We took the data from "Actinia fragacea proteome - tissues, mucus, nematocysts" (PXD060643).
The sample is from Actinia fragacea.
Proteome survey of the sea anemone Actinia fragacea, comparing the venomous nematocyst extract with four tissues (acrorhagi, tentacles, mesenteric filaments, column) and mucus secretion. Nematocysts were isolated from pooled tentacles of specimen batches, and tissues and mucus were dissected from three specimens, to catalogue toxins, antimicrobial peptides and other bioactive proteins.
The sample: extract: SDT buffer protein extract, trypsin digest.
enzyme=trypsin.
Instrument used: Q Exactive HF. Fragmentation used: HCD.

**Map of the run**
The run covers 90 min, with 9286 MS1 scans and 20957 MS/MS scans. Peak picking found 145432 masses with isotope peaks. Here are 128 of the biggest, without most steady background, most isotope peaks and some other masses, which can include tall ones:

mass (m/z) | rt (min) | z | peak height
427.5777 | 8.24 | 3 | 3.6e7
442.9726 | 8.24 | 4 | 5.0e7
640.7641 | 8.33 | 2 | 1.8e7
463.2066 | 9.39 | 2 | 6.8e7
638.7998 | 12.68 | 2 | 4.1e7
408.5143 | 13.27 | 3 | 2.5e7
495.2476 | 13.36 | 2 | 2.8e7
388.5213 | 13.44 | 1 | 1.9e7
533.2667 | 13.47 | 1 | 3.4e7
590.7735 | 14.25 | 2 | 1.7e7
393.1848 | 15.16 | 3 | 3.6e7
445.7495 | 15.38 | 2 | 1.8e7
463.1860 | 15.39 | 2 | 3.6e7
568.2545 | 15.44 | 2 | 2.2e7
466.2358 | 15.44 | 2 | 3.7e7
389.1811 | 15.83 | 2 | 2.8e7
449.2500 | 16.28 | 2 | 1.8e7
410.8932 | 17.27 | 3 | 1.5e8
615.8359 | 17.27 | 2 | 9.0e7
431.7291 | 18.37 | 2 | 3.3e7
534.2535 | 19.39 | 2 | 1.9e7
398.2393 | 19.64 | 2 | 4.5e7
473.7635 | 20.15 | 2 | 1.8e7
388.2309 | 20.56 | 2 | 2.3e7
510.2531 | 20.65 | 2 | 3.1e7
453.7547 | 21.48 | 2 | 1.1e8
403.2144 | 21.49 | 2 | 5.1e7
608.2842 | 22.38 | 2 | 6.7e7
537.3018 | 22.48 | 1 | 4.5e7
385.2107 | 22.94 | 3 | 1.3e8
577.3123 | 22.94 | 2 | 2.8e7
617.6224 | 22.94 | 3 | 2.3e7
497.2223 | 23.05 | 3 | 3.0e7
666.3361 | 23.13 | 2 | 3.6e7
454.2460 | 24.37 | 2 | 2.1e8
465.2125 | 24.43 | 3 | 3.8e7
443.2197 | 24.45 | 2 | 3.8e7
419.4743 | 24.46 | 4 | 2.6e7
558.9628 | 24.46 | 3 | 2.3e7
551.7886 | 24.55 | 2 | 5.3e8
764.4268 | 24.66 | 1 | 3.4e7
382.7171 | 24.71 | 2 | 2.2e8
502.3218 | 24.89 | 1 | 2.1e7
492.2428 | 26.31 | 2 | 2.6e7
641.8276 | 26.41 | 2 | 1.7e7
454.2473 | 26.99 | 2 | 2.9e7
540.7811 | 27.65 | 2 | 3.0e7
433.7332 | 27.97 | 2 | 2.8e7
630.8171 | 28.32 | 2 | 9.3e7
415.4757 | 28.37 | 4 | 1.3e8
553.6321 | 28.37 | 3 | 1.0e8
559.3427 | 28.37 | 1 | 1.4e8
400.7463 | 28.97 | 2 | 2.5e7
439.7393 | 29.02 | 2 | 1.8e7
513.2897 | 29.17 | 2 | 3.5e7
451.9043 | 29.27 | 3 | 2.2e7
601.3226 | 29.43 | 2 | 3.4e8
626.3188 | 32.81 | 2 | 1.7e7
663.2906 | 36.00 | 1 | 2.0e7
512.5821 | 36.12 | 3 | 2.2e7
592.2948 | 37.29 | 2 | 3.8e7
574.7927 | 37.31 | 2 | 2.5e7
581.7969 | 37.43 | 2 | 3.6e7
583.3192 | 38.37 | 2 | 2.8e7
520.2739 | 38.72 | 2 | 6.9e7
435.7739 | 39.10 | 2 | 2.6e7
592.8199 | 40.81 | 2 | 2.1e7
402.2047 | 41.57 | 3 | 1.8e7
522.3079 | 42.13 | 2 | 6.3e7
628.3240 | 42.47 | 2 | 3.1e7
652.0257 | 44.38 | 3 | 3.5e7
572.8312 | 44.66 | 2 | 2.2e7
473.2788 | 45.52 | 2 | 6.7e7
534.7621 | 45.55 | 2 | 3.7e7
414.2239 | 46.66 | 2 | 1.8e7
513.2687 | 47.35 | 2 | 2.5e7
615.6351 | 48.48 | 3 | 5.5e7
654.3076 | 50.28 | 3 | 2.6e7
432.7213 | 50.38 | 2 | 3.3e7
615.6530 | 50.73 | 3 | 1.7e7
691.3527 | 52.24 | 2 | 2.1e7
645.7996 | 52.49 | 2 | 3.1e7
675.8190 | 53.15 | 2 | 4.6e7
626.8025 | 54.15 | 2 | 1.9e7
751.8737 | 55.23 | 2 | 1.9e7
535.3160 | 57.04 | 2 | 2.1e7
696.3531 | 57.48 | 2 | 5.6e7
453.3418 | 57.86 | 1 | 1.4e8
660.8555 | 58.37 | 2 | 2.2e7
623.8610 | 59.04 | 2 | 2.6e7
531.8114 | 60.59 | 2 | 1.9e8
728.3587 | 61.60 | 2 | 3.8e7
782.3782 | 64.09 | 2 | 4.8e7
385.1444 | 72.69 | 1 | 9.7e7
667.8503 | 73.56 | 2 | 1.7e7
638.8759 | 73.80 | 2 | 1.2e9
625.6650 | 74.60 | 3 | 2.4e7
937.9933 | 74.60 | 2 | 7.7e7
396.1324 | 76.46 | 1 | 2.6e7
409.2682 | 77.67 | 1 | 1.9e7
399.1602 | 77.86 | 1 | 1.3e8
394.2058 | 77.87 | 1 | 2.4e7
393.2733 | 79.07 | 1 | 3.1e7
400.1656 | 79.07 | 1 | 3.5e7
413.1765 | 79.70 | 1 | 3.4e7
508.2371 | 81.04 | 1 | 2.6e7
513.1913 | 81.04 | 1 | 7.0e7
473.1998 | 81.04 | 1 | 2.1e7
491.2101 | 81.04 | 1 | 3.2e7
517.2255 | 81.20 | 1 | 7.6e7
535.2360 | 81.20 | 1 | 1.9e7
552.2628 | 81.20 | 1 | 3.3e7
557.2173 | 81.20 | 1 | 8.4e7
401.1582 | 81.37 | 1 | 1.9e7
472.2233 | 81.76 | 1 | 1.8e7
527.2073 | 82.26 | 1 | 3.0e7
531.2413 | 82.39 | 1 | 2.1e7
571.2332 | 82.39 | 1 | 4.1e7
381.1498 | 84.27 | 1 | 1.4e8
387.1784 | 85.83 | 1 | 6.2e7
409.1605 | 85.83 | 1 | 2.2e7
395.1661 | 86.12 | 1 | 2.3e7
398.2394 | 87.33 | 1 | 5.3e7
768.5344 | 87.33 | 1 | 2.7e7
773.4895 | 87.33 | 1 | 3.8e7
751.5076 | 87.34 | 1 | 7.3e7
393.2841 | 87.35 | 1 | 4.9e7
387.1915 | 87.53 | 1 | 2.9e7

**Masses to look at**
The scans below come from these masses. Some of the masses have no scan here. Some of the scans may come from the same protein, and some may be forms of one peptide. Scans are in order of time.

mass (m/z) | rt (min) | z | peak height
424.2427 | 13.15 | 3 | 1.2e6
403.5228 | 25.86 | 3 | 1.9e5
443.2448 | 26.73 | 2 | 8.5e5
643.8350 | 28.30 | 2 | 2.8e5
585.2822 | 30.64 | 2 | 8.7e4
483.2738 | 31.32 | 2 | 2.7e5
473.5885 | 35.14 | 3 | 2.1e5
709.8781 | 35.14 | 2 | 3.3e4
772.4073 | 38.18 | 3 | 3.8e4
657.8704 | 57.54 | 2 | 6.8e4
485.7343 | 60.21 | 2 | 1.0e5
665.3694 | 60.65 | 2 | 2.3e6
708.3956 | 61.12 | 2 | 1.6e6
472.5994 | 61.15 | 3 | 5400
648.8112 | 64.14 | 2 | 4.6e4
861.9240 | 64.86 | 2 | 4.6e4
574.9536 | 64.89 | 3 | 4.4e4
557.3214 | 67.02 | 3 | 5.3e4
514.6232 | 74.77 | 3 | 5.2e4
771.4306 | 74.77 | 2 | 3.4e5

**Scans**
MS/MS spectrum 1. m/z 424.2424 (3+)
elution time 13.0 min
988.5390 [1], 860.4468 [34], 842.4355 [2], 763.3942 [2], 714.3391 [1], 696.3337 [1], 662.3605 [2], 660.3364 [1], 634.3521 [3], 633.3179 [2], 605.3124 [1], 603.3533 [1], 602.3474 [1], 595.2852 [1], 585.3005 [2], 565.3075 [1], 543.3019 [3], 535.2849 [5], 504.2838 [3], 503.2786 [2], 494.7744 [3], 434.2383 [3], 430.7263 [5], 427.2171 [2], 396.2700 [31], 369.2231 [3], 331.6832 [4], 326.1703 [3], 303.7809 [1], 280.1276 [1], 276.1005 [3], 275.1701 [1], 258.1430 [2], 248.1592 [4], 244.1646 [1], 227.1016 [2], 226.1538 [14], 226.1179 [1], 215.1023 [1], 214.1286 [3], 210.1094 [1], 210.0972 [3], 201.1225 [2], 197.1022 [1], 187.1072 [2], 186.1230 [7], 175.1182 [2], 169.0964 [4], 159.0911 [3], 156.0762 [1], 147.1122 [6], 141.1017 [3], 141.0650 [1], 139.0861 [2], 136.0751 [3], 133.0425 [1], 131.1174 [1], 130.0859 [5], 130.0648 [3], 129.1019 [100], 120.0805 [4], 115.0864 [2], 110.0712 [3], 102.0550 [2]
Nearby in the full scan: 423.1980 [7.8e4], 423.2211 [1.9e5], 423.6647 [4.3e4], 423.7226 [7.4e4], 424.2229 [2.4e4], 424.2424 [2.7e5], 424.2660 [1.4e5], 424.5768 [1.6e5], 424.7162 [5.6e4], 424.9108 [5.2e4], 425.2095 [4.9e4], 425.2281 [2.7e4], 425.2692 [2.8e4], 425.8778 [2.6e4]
Candidate: GKPKPTITWDK
Certainty: 99%
Source protein: Uncharacterized protein LOC116306472 isoform X1 (LOC116306472, A0A6P8J2W0, Actinia tenebrosa)
What each peak is:
y1-H2O: 129.1019
y7: 860.4468
b2: 186.1230
y1: 147.1122
y7²⁺: 430.7263
y1-NH3: 130.0859
b2-NH3: 169.0964
y9²⁺: 543.3019
immonium W: 159.0911
y8²⁺: 494.7744
y6: 763.3942
y7-H2O: 842.4355
PTITWD internal: 714.3391
y8: 988.5390

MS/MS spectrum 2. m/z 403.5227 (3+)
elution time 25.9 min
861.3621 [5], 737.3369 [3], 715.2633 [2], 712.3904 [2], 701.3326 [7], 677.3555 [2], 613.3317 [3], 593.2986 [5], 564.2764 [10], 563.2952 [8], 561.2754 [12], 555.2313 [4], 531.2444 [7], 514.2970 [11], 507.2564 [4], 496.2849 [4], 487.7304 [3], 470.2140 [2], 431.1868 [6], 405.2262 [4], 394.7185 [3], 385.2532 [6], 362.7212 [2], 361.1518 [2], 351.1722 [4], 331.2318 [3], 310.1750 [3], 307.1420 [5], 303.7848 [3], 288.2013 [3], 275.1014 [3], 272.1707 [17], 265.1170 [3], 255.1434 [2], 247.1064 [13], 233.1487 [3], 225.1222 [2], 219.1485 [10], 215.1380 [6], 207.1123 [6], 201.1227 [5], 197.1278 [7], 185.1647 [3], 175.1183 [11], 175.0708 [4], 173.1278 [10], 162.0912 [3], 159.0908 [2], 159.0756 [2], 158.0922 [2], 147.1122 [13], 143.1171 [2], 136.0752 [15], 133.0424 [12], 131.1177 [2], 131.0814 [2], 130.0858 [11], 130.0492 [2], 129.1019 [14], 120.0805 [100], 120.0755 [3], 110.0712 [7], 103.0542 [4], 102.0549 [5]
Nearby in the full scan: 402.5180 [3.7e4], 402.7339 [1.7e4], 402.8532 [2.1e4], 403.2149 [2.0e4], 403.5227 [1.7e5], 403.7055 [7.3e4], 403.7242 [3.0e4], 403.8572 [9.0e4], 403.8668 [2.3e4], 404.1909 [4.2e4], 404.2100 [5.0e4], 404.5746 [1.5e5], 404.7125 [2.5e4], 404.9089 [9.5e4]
Candidate: FSLC(+57.02)HGSLC(+57.02)K
Certainty: 99%
Source protein: Uncharacterized protein LOC116299336 (LOC116299336, A0A6P8I9C2, Actinia tenebrosa)
What each peak is:
immonium F: 120.0805
y1-H2O: 129.1019
y1: 147.1122
immonium C(cam): 133.0424
y1-NH3: 130.0858
y5: 564.2764
SL-CO internal: 173.1278
y6: 701.3326
immonium H: 110.0712
y9²⁺: 531.2444
a2: 207.1123
y7²⁺: 431.1868
SL internal: 201.1227
y7: 861.3621
y2: 307.1420
y6²⁺: 351.1722
y4: 507.2564
y8²⁺: 487.7304
SLC(+57.02) internal: 361.1518

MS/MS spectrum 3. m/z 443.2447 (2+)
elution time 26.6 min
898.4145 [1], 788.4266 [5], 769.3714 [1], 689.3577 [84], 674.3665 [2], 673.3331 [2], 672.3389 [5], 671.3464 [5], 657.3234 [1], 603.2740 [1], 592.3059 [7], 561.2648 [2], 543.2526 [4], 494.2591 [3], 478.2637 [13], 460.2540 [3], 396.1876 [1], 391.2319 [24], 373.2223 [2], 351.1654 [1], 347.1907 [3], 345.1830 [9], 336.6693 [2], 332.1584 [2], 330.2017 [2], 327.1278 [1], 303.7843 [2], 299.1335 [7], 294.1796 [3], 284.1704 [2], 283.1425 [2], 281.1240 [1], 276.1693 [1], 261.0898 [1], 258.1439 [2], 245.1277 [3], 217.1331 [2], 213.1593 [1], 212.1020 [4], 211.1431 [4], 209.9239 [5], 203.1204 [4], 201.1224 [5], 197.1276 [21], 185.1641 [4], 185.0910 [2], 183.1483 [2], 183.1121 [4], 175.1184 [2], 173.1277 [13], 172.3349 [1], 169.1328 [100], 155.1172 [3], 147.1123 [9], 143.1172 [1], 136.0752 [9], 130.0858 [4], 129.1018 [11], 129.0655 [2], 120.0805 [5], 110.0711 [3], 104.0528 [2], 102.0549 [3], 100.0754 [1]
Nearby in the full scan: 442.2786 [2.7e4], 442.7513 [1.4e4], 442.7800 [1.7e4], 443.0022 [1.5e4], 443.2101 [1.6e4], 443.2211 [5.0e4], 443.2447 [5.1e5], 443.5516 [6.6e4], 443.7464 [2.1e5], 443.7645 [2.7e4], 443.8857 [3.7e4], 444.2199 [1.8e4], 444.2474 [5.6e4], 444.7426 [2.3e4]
Candidate: PVPNSPFK
Certainty: 90%
What each peak is:
a2: 169.1328
y6: 689.3577
y3: 391.2319
b2: 197.1276
y4: 478.2637
y1-H2O: 129.1018
y1: 147.1123
y6²⁺: 345.1830
PNS internal: 299.1335
b6: 592.3059
immonium F: 120.0805
y7: 788.4266
y6-H2O: 671.3464
PN internal: 212.1020
y1-NH3: 130.0858
PNSPF internal: 543.2526
y4-H2O: 460.2540
PF internal: 245.1277
b3: 294.1796
y3-H2O: 373.2223
y6-NH3²⁺: 336.6693
PF-CO internal: 217.1331
SP internal: 185.0910
SPF internal: 332.1584
b3-H2O: 276.1693
PNSP internal: 396.1876
PNS-H2O internal: 281.1240

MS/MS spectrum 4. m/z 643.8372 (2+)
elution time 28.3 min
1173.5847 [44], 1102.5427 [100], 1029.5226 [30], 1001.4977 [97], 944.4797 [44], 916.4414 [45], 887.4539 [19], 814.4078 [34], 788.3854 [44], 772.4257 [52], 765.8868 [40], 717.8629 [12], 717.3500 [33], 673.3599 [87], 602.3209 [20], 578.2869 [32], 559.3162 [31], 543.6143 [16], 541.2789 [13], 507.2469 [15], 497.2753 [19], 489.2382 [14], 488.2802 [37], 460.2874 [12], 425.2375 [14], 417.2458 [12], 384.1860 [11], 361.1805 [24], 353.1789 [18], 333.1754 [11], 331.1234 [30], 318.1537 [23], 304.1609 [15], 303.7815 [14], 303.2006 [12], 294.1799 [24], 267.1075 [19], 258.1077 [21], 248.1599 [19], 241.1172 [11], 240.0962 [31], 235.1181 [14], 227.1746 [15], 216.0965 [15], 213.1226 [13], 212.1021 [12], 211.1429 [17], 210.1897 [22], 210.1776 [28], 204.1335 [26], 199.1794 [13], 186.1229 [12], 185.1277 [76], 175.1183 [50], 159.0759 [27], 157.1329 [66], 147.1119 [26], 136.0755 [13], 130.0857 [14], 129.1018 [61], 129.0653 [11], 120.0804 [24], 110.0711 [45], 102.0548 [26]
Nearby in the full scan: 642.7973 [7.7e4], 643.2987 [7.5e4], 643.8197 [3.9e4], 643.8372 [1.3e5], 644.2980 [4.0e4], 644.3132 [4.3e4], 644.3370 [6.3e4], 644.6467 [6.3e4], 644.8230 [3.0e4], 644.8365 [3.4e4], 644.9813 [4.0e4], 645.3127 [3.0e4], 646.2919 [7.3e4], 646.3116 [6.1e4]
Candidate: IATGGDVNAAIER
Certainty: 99%
Source protein: Ubiquilin (LOC116300096, A0A6P8IDY6, Actinia tenebrosa)
What each peak is:
y11: 1102.5427
y10: 1001.4977
y6: 673.3599
b2: 185.1277
a2: 157.1329
y7: 772.4257
y1: 175.1183
y9: 944.4797
y12: 1173.5847
y4: 488.2802
y12-H2O²⁺: 578.2869
y5: 559.3162
TGGD internal: 331.1234
TG internal: 159.0759
immonium E: 102.0548
y8: 887.4539
TGG internal: 216.0965
y2: 304.1609
y3: 417.2458

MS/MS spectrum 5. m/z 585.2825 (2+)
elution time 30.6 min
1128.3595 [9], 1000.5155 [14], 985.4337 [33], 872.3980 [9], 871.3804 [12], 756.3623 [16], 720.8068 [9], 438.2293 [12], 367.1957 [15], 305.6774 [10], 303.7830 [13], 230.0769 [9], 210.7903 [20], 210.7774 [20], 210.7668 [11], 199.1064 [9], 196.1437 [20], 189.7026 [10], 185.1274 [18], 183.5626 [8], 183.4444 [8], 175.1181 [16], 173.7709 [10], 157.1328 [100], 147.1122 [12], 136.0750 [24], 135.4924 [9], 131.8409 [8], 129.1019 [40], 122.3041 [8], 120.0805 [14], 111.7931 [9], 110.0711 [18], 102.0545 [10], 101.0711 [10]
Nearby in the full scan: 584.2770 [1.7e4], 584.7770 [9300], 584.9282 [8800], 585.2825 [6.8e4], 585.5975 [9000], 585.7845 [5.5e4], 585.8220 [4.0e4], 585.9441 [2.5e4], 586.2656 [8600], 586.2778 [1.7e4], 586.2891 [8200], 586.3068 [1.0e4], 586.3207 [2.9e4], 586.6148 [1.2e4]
Candidate: AINDGNFAGYK
Certainty: 99%
Source protein: Uncharacterized protein LOC116306472 isoform X1 (LOC116306472, A0A6P8J2W0, Actinia tenebrosa)
What each peak is:
a2: 157.1328
y1-H2O: 129.1019
y9: 985.4337
immonium Y: 136.0750
b2: 185.1274
y7: 756.3623
y3: 367.1957
immonium F: 120.0805
y1: 147.1122
y4: 438.2293
ND internal: 230.0769

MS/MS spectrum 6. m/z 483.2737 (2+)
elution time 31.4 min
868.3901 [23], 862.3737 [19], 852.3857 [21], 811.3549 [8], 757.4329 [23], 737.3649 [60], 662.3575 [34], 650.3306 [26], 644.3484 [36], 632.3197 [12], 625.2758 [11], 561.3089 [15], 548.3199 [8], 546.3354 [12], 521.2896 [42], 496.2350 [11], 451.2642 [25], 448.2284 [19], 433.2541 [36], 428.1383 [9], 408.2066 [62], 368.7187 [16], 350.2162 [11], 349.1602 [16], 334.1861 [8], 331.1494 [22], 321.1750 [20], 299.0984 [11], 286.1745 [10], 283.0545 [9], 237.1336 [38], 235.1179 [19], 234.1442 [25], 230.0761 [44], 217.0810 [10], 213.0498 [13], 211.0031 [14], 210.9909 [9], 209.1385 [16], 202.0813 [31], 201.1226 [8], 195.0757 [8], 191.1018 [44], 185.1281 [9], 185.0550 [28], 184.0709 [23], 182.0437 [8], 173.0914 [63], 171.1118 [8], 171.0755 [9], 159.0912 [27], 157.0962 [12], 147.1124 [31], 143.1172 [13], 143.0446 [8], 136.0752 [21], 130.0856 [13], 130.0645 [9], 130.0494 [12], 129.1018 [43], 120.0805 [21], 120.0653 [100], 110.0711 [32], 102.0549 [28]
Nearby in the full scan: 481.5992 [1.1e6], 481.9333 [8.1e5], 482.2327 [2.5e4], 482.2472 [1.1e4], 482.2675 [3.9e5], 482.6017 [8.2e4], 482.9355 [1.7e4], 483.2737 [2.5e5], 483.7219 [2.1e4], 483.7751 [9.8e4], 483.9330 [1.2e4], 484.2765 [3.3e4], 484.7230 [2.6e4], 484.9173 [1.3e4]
Candidate: NPHVITIAT
Certainty: 99%
Source protein: Aminopeptidase W07G4.4 (LOC116302420, A0A6P8IMG4, Actinia tenebrosa)
What each peak is:
y1: 120.0653
y2-H2O: 173.0914
y2: 191.1018
b6-H2O: 644.3484
b6: 662.3575
immonium H: 110.0711
y1-H2O: 102.0549
HVIT internal: 451.2642
b7-H2O: 757.4329
b3-H2O: 331.1494
b4: 448.2284
b3: 349.1602
y7-H2O²⁺: 368.7187
b5: 561.3089
HVI internal: 350.2162
y3-H2O: 286.1745
b2-NH3: 195.0757
PHV internal: 334.1861
PHVIT internal: 548.3199

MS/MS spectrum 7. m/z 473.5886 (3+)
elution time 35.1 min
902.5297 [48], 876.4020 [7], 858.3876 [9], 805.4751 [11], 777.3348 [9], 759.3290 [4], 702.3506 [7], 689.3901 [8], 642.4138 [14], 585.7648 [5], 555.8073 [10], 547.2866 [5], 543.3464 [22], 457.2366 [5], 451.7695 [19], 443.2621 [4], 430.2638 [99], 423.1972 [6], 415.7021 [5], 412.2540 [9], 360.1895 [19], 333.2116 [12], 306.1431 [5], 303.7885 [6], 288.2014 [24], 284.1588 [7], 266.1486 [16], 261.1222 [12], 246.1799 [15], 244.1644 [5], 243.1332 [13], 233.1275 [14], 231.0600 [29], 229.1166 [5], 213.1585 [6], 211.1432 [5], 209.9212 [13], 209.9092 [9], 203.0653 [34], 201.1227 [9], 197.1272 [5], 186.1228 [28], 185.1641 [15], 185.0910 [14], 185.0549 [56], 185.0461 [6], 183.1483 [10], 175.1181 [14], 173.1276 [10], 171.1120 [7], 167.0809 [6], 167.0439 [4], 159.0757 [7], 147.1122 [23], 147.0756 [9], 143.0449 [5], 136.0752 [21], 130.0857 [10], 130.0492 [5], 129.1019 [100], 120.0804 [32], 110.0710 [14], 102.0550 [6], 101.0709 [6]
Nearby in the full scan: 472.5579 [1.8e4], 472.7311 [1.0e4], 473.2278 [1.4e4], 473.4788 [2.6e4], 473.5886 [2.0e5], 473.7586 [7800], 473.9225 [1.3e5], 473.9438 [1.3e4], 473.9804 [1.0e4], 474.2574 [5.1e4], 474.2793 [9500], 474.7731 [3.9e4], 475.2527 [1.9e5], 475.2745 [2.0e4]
Candidate: DDTGKPYVLPSVK
Certainty: 99%
Source protein: Aspartate aminotransferase, mitochondrial (LOC116288528, A0A6P8H6T5, Actinia tenebrosa)
What each peak is:
y1-H2O: 129.1019
y4: 430.2638
y8: 902.5297
a2: 203.0653
b2: 231.0600
GK internal: 186.1228
y1: 147.1122
y5: 543.3464
immonium Y: 136.0752
PYV internal: 360.1895
y8²⁺: 451.7695
PSV-H2O internal: 266.1486
y2: 246.1799
VL-CO internal: 185.1641
PS internal: 185.0910
y6: 642.4138
PY-CO internal: 233.1275
y3: 333.2116
PY internal: 261.1222
y7: 805.4751
y1-NH3: 130.0857
LP-CO internal: 183.1483
b7: 777.3348
y4-H2O: 412.2540
b8-H2O: 858.3876
TG internal: 159.0757
b8: 876.4020
PSV internal: 284.1588
VL internal: 213.1585
PS-H2O internal: 167.0809
LP internal: 211.1432
b7-H2O: 759.3290

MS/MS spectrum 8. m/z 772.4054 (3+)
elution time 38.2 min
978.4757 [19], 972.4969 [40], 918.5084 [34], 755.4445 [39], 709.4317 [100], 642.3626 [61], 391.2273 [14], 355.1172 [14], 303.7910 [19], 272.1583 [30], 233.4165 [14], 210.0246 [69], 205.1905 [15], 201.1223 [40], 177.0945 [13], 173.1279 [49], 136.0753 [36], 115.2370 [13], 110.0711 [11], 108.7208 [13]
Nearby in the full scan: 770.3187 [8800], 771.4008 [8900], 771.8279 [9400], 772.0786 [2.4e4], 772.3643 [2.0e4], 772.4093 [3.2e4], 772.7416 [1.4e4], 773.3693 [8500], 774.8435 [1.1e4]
Candidate: SLAVGELSHSSNTLYIGGRPQK via the M+1 peak
Certainty: 85%
Source protein: Tensin-2-like (LOC116292063, A0A6P8HR52, Actinia tenebrosa)
What each peak is:
y6: 642.3626
a2: 173.1279
b2: 201.1223
y18²⁺: 972.4969
y7: 755.4445
immonium Y: 136.0753
y8: 918.5084
b3: 272.1583
immonium H: 110.0711

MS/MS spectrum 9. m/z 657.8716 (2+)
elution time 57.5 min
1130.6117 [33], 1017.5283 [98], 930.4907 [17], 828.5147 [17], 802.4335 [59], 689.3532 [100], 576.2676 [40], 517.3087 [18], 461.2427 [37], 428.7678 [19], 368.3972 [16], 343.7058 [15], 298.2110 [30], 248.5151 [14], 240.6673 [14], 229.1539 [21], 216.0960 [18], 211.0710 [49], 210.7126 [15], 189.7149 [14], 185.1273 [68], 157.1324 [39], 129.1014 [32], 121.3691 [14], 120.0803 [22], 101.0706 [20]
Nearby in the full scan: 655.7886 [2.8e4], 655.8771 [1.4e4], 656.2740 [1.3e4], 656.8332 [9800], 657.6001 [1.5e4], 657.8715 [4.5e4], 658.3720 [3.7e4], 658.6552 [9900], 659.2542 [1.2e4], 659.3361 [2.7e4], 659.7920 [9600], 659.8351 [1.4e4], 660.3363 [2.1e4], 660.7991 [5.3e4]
Candidate: ALLSQILDQSAR
Certainty: 99%
Source protein: Programmed cell death protein 5 (LOC116304731, A0A6P8IWM2, Actinia tenebrosa)
What each peak is:
y6: 689.3532
y9: 1017.5283
b2: 185.1273
y7: 802.4335
y5: 576.2676
a2: 157.1324
y4: 461.2427
y10: 1130.6117
b3: 298.2110
immonium Q: 101.0706
SQ internal: 216.0960
y8: 930.4907

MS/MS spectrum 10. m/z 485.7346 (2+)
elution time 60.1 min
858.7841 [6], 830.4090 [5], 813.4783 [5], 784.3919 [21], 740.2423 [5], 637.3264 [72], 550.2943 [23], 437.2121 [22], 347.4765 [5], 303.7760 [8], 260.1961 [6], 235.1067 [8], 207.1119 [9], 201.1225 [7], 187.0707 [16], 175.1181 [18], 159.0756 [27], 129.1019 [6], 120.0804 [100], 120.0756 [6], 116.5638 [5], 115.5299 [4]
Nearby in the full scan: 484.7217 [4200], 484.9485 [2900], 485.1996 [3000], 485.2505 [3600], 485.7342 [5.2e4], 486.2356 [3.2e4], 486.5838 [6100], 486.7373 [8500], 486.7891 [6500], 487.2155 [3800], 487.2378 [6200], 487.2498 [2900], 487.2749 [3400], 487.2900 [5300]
Candidate: DAFSLFDR
Certainty: 99%
Source protein: Myosin light chain 3, skeletal muscle isoform-like (LOC116306322, A0A6P8IYH4, Actinia tenebrosa)
What each peak is:
immonium F: 120.0804
y5: 637.3264
a2: 159.0756
y4: 550.2943
y3: 437.2121
y6: 784.3919
y1: 175.1181
b2: 187.0707
FS-CO internal: 207.1119
FS internal: 235.1067
SL internal: 201.1225

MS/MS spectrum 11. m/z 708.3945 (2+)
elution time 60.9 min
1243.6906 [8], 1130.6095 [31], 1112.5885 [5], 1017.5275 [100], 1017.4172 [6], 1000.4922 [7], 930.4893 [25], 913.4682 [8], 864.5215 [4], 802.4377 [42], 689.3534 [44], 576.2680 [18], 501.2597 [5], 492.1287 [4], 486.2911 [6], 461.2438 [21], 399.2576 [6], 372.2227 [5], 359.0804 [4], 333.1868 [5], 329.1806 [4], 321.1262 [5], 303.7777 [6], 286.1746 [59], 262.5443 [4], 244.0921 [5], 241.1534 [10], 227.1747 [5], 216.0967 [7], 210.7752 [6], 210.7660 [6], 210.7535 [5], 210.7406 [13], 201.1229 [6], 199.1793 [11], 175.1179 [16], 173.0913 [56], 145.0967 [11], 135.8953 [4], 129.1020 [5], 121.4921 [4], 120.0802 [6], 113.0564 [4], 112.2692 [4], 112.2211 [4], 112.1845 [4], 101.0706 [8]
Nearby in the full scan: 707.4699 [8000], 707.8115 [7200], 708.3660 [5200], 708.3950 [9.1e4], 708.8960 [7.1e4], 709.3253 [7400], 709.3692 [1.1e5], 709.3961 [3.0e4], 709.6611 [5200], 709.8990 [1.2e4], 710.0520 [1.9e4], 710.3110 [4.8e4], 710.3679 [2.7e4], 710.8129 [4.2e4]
Against scan 9, this peptide measures about 101.05 Da heavier. Recurring here: that scan's y4, y5, y6, y7, y8, y9 and y10. Moved by the same mass: that scan's b2 to 286.1746 (b3 here), b3 to 399.2576 (b4 here).
Candidate: TALLSQILDQSAR
Certainty: 99%
Source protein: Programmed cell death protein 5 (LOC116304731, A0A6P8IWM2, Actinia tenebrosa)
What each peak is:
y9: 1017.5275
b3: 286.1746
b2: 173.0913
y6: 689.3534
y7: 802.4377
y10: 1130.6095
y8: 930.4893
y4: 461.2438
y5: 576.2680
y1: 175.1179
a2: 145.0967
LL-CO internal: 199.1793
immonium Q: 101.0706
y11: 1243.6906
y8-NH3: 913.4682
y9-NH3: 1000.4922
SQ internal: 216.0967
LS internal: 201.1229
b5: 486.2911
b4: 399.2576
y3: 333.1868
DQ internal: 244.0921
LL internal: 227.1747
LSQ internal: 329.1806

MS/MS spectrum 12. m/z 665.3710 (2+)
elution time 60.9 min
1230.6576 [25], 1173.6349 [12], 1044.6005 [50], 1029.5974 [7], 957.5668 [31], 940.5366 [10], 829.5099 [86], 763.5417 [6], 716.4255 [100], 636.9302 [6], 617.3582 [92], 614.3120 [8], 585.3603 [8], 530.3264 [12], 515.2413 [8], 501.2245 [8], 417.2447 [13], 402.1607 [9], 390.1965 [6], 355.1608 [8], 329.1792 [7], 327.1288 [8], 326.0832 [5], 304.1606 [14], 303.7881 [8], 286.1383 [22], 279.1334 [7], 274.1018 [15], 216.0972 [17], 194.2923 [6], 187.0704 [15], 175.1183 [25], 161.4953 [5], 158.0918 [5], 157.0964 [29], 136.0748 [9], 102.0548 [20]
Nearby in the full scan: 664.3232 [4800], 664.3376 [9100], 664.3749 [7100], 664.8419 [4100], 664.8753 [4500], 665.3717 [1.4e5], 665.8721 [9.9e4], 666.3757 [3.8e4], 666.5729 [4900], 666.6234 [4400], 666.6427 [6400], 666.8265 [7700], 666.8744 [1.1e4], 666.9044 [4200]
Candidate: VGESQLVSLLER
Certainty: 99%
Source protein: Programmed cell death protein 5 (LOC116304731, A0A6P8IWM2, Actinia tenebrosa)
What each peak is:
y6: 716.4255
y5: 617.3582
y7: 829.5099
y9: 1044.6005
y8: 957.5668
b2: 157.0964
y1: 175.1183
y11: 1230.6576
b3: 286.1383
immonium E: 102.0548
SQ internal: 216.0972
GE internal: 187.0704
GES internal: 274.1018
y2: 304.1606
y3: 417.2447
y4: 530.3264
y10: 1173.6349
y8-NH3: 940.5366
GESQ internal: 402.1607
b4-H2O: 355.1608
b5: 501.2245
b6: 614.3120
SQL internal: 329.1792
y1-NH3: 158.0918

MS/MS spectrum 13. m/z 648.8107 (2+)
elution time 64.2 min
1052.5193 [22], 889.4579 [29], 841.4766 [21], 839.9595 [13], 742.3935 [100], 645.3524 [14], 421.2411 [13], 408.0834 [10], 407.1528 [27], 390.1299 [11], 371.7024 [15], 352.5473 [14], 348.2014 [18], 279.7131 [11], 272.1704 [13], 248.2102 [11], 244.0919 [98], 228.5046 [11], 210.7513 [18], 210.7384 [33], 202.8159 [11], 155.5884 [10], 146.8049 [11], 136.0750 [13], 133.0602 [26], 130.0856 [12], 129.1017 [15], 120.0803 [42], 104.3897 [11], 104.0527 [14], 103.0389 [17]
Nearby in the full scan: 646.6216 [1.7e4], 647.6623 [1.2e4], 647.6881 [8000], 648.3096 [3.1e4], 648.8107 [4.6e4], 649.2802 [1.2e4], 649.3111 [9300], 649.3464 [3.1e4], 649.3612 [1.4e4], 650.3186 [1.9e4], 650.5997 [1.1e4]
Candidate: DQYFPGLNWR via the M+1 peak
Certainty: 80%
Source protein: a variant or close relative of Oncoprotein-induced transcript 3 protein-like isoform X1 (LOC116294983, A0A6P8I0Z5, Actinia tenebrosa), if the peptide is right
What each peak is:
y6: 742.3935
b2: 244.0919
immonium F: 120.0803
y7: 889.4579
b3: 407.1528
y8: 1052.5193
y6²⁺: 371.7024
y5: 645.3524
immonium Y: 136.0750
b3-NH3: 390.1299

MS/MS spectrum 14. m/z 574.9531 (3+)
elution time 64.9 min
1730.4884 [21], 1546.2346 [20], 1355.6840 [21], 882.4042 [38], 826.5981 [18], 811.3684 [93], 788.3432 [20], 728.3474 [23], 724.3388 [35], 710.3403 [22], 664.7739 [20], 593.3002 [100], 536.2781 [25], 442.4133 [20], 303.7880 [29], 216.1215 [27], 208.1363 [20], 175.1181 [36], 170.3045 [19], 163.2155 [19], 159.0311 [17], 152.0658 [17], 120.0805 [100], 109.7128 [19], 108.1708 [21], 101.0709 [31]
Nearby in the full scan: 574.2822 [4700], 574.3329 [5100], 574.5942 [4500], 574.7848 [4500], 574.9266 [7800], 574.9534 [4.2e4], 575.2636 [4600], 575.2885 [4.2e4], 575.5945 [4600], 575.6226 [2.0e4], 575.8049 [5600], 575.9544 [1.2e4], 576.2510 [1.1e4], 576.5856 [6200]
Candidate: QTQLEQLASMGFVDR
Certainty: 99%
Source protein: Ubiquilin (LOC116300096, A0A6P8IDY6, Actinia tenebrosa)
What each peak is:
immonium F: 120.0805
y5: 593.3002
y7: 811.3684
y8: 882.4042
y1: 175.1181
y6: 724.3388
a1: 101.0709
y4: 536.2781
b6: 728.3474
b6-H2O: 710.3403

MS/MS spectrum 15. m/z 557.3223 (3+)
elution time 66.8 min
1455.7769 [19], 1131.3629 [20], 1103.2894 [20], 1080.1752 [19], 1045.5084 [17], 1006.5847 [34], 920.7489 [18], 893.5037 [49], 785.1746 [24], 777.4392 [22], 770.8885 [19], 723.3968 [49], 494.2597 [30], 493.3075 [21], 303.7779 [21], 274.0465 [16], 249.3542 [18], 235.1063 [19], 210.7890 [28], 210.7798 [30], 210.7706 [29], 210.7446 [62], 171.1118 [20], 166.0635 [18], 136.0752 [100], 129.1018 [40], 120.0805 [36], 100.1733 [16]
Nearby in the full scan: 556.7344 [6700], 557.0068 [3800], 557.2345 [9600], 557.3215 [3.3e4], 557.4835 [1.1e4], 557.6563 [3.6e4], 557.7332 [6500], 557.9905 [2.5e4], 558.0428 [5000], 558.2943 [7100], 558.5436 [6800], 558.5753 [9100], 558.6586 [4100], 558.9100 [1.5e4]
Candidate: LGPPDAILGITEAFKK
Certainty: 90%
Source protein: Aspartate aminotransferase, mitochondrial (LOC116288528, A0A6P8H6T5, Actinia tenebrosa)
What each peak is:
y8: 893.5037
y6: 723.3968
y1-H2O: 129.1018
immonium F: 120.0805
y9: 1006.5847
PPDAI internal: 494.2597
b8: 777.4392
y4: 493.3075
b2: 171.1118

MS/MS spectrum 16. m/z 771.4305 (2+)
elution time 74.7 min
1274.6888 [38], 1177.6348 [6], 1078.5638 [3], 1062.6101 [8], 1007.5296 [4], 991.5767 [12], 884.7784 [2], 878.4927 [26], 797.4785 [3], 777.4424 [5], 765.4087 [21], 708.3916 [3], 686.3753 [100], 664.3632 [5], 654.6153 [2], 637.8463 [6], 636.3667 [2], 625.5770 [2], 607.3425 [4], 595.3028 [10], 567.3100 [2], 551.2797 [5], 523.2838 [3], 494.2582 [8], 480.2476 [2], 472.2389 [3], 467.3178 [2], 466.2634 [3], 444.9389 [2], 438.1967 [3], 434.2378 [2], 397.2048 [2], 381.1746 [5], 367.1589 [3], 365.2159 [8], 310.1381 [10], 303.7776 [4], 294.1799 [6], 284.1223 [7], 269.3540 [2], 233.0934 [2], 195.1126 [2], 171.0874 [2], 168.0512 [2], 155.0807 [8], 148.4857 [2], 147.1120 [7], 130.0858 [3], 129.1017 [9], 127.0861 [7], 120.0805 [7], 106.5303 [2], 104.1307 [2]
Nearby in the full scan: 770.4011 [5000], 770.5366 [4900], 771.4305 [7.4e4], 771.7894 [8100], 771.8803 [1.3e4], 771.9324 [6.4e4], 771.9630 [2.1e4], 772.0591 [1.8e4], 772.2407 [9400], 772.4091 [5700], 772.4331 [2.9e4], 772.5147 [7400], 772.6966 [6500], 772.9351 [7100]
Relative to scan 15, this peptide measures about 128.10 Da lighter. Recurring here: scan 15's b8. Shifted by that mass: that scan's y6 to 595.3028 (y5 here), y8 to 765.4087 (y7 here), y9 to 878.4927 (y8 here).
Candidate: LGPPDAILGITEAFK
Certainty: 99%
Source protein: Aspartate aminotransferase, mitochondrial (LOC116288528, A0A6P8H6T5, Actinia tenebrosa)
What each peak is:
y13²⁺: 686.3753
y12: 1274.6888
y8: 878.4927
y7: 765.4087
y9: 991.5767
y5: 595.3028
PPD internal: 310.1381
y1-H2O: 129.1017
y4: 494.2582
y10: 1062.6101
b4: 365.2159
GP internal: 155.0807
y1: 147.1120
GP-CO internal: 127.0861
PDA internal: 284.1223
immonium F: 120.0805
y2: 294.1799
b12: 1177.6348
y12²⁺: 637.8463
b6: 551.2797
b7: 664.3632
b8: 777.4424
PPDA internal: 381.1746
PPDAIL internal: 607.3425
y1-NH3: 130.0858
a6: 523.2838
GPPD internal: 367.1589
y6: 708.3916
a7: 636.3667
PDAI internal: 397.2048
b5: 480.2476
PDAILG internal: 567.3100
PP internal: 195.1126

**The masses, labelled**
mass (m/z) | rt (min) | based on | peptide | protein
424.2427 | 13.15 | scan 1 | GKPKPTITWDK | Uncharacterized protein LOC116306472 isoform X1 (A0A6P8J2W0)
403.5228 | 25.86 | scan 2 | FSLC(+57.02)HGSLC(+57.02)K | Uncharacterized protein LOC116299336 (A0A6P8I9C2)
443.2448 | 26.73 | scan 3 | PVPNSPFK | -
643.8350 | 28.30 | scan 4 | IATGGDVNAAIER | Ubiquilin (A0A6P8IDY6)
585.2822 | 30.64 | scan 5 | AINDGNFAGYK | Uncharacterized protein LOC116306472 isoform X1 (A0A6P8J2W0)
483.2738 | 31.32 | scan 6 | NPHVITIAT | Aminopeptidase W07G4.4 (A0A6P8IMG4)
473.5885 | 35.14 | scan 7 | DDTGKPYVLPSVK | Aspartate aminotransferase, mitochondrial (A0A6P8H6T5)
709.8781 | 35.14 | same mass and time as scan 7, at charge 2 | DDTGKPYVLPSVK | Aspartate aminotransferase, mitochondrial (A0A6P8H6T5)
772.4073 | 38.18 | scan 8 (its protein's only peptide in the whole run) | SLAVGELSHSSNTLYIGGRPQK via the M+1 peak | Tensin-2-like (A0A6P8HR52) (rests on one peptide)
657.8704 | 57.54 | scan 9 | ALLSQILDQSAR | Programmed cell death protein 5 (A0A6P8IWM2)
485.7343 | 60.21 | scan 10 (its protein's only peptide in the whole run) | DAFSLFDR | Myosin light chain 3, skeletal muscle isoform-like (A0A6P8IYH4) (rests on one peptide)
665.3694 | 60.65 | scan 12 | VGESQLVSLLER | Programmed cell death protein 5 (A0A6P8IWM2)
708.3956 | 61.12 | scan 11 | TALLSQILDQSAR | Programmed cell death protein 5 (A0A6P8IWM2)
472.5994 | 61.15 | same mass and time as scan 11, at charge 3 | TALLSQILDQSAR | Programmed cell death protein 5 (A0A6P8IWM2)
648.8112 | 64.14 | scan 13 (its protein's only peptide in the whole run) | DQYFPGLNWR via the M+1 peak (uncertain) | a variant or close relative of Oncoprotein-induced transcript 3 protein-like isoform X1 (A0A6P8I0Z5), if the peptide is right (rests on one peptide)
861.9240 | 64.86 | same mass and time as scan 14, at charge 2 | QTQLEQLASMGFVDR | Ubiquilin (A0A6P8IDY6)
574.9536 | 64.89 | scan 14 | QTQLEQLASMGFVDR | Ubiquilin (A0A6P8IDY6)
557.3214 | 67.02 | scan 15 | LGPPDAILGITEAFKK | Aspartate aminotransferase, mitochondrial (A0A6P8H6T5)
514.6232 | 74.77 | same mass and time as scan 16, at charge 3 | LGPPDAILGITEAFK | Aspartate aminotransferase, mitochondrial (A0A6P8H6T5)
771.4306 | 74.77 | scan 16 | LGPPDAILGITEAFK | Aspartate aminotransferase, mitochondrial (A0A6P8H6T5)

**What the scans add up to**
- Scans 1 and 5: 2 peptides of Uncharacterized protein LOC116306472 isoform X1 (LOC116306472, A0A6P8J2W0, Actinia tenebrosa). These scans cover residues 191-201 and 338-348 of its 518 residues.
- Scans 4 and 14: 2 peptides of Ubiquilin (LOC116300096, A0A6P8IDY6, Actinia tenebrosa). These scans cover residues 549-563 and 571-583 of its 586 residues.
- Scans 7, 15 and 16: 3 peptides of Aspartate aminotransferase, mitochondrial (LOC116288528, A0A6P8H6T5, Actinia tenebrosa). These scans cover residues 34-49 and 65-77 of its 281 residues.
- Scans 9, 11 and 12: 3 peptides of Programmed cell death protein 5 (LOC116304731, A0A6P8IWM2, Actinia tenebrosa). These scans cover residues 47-59 and 93-104 of its 130 residues.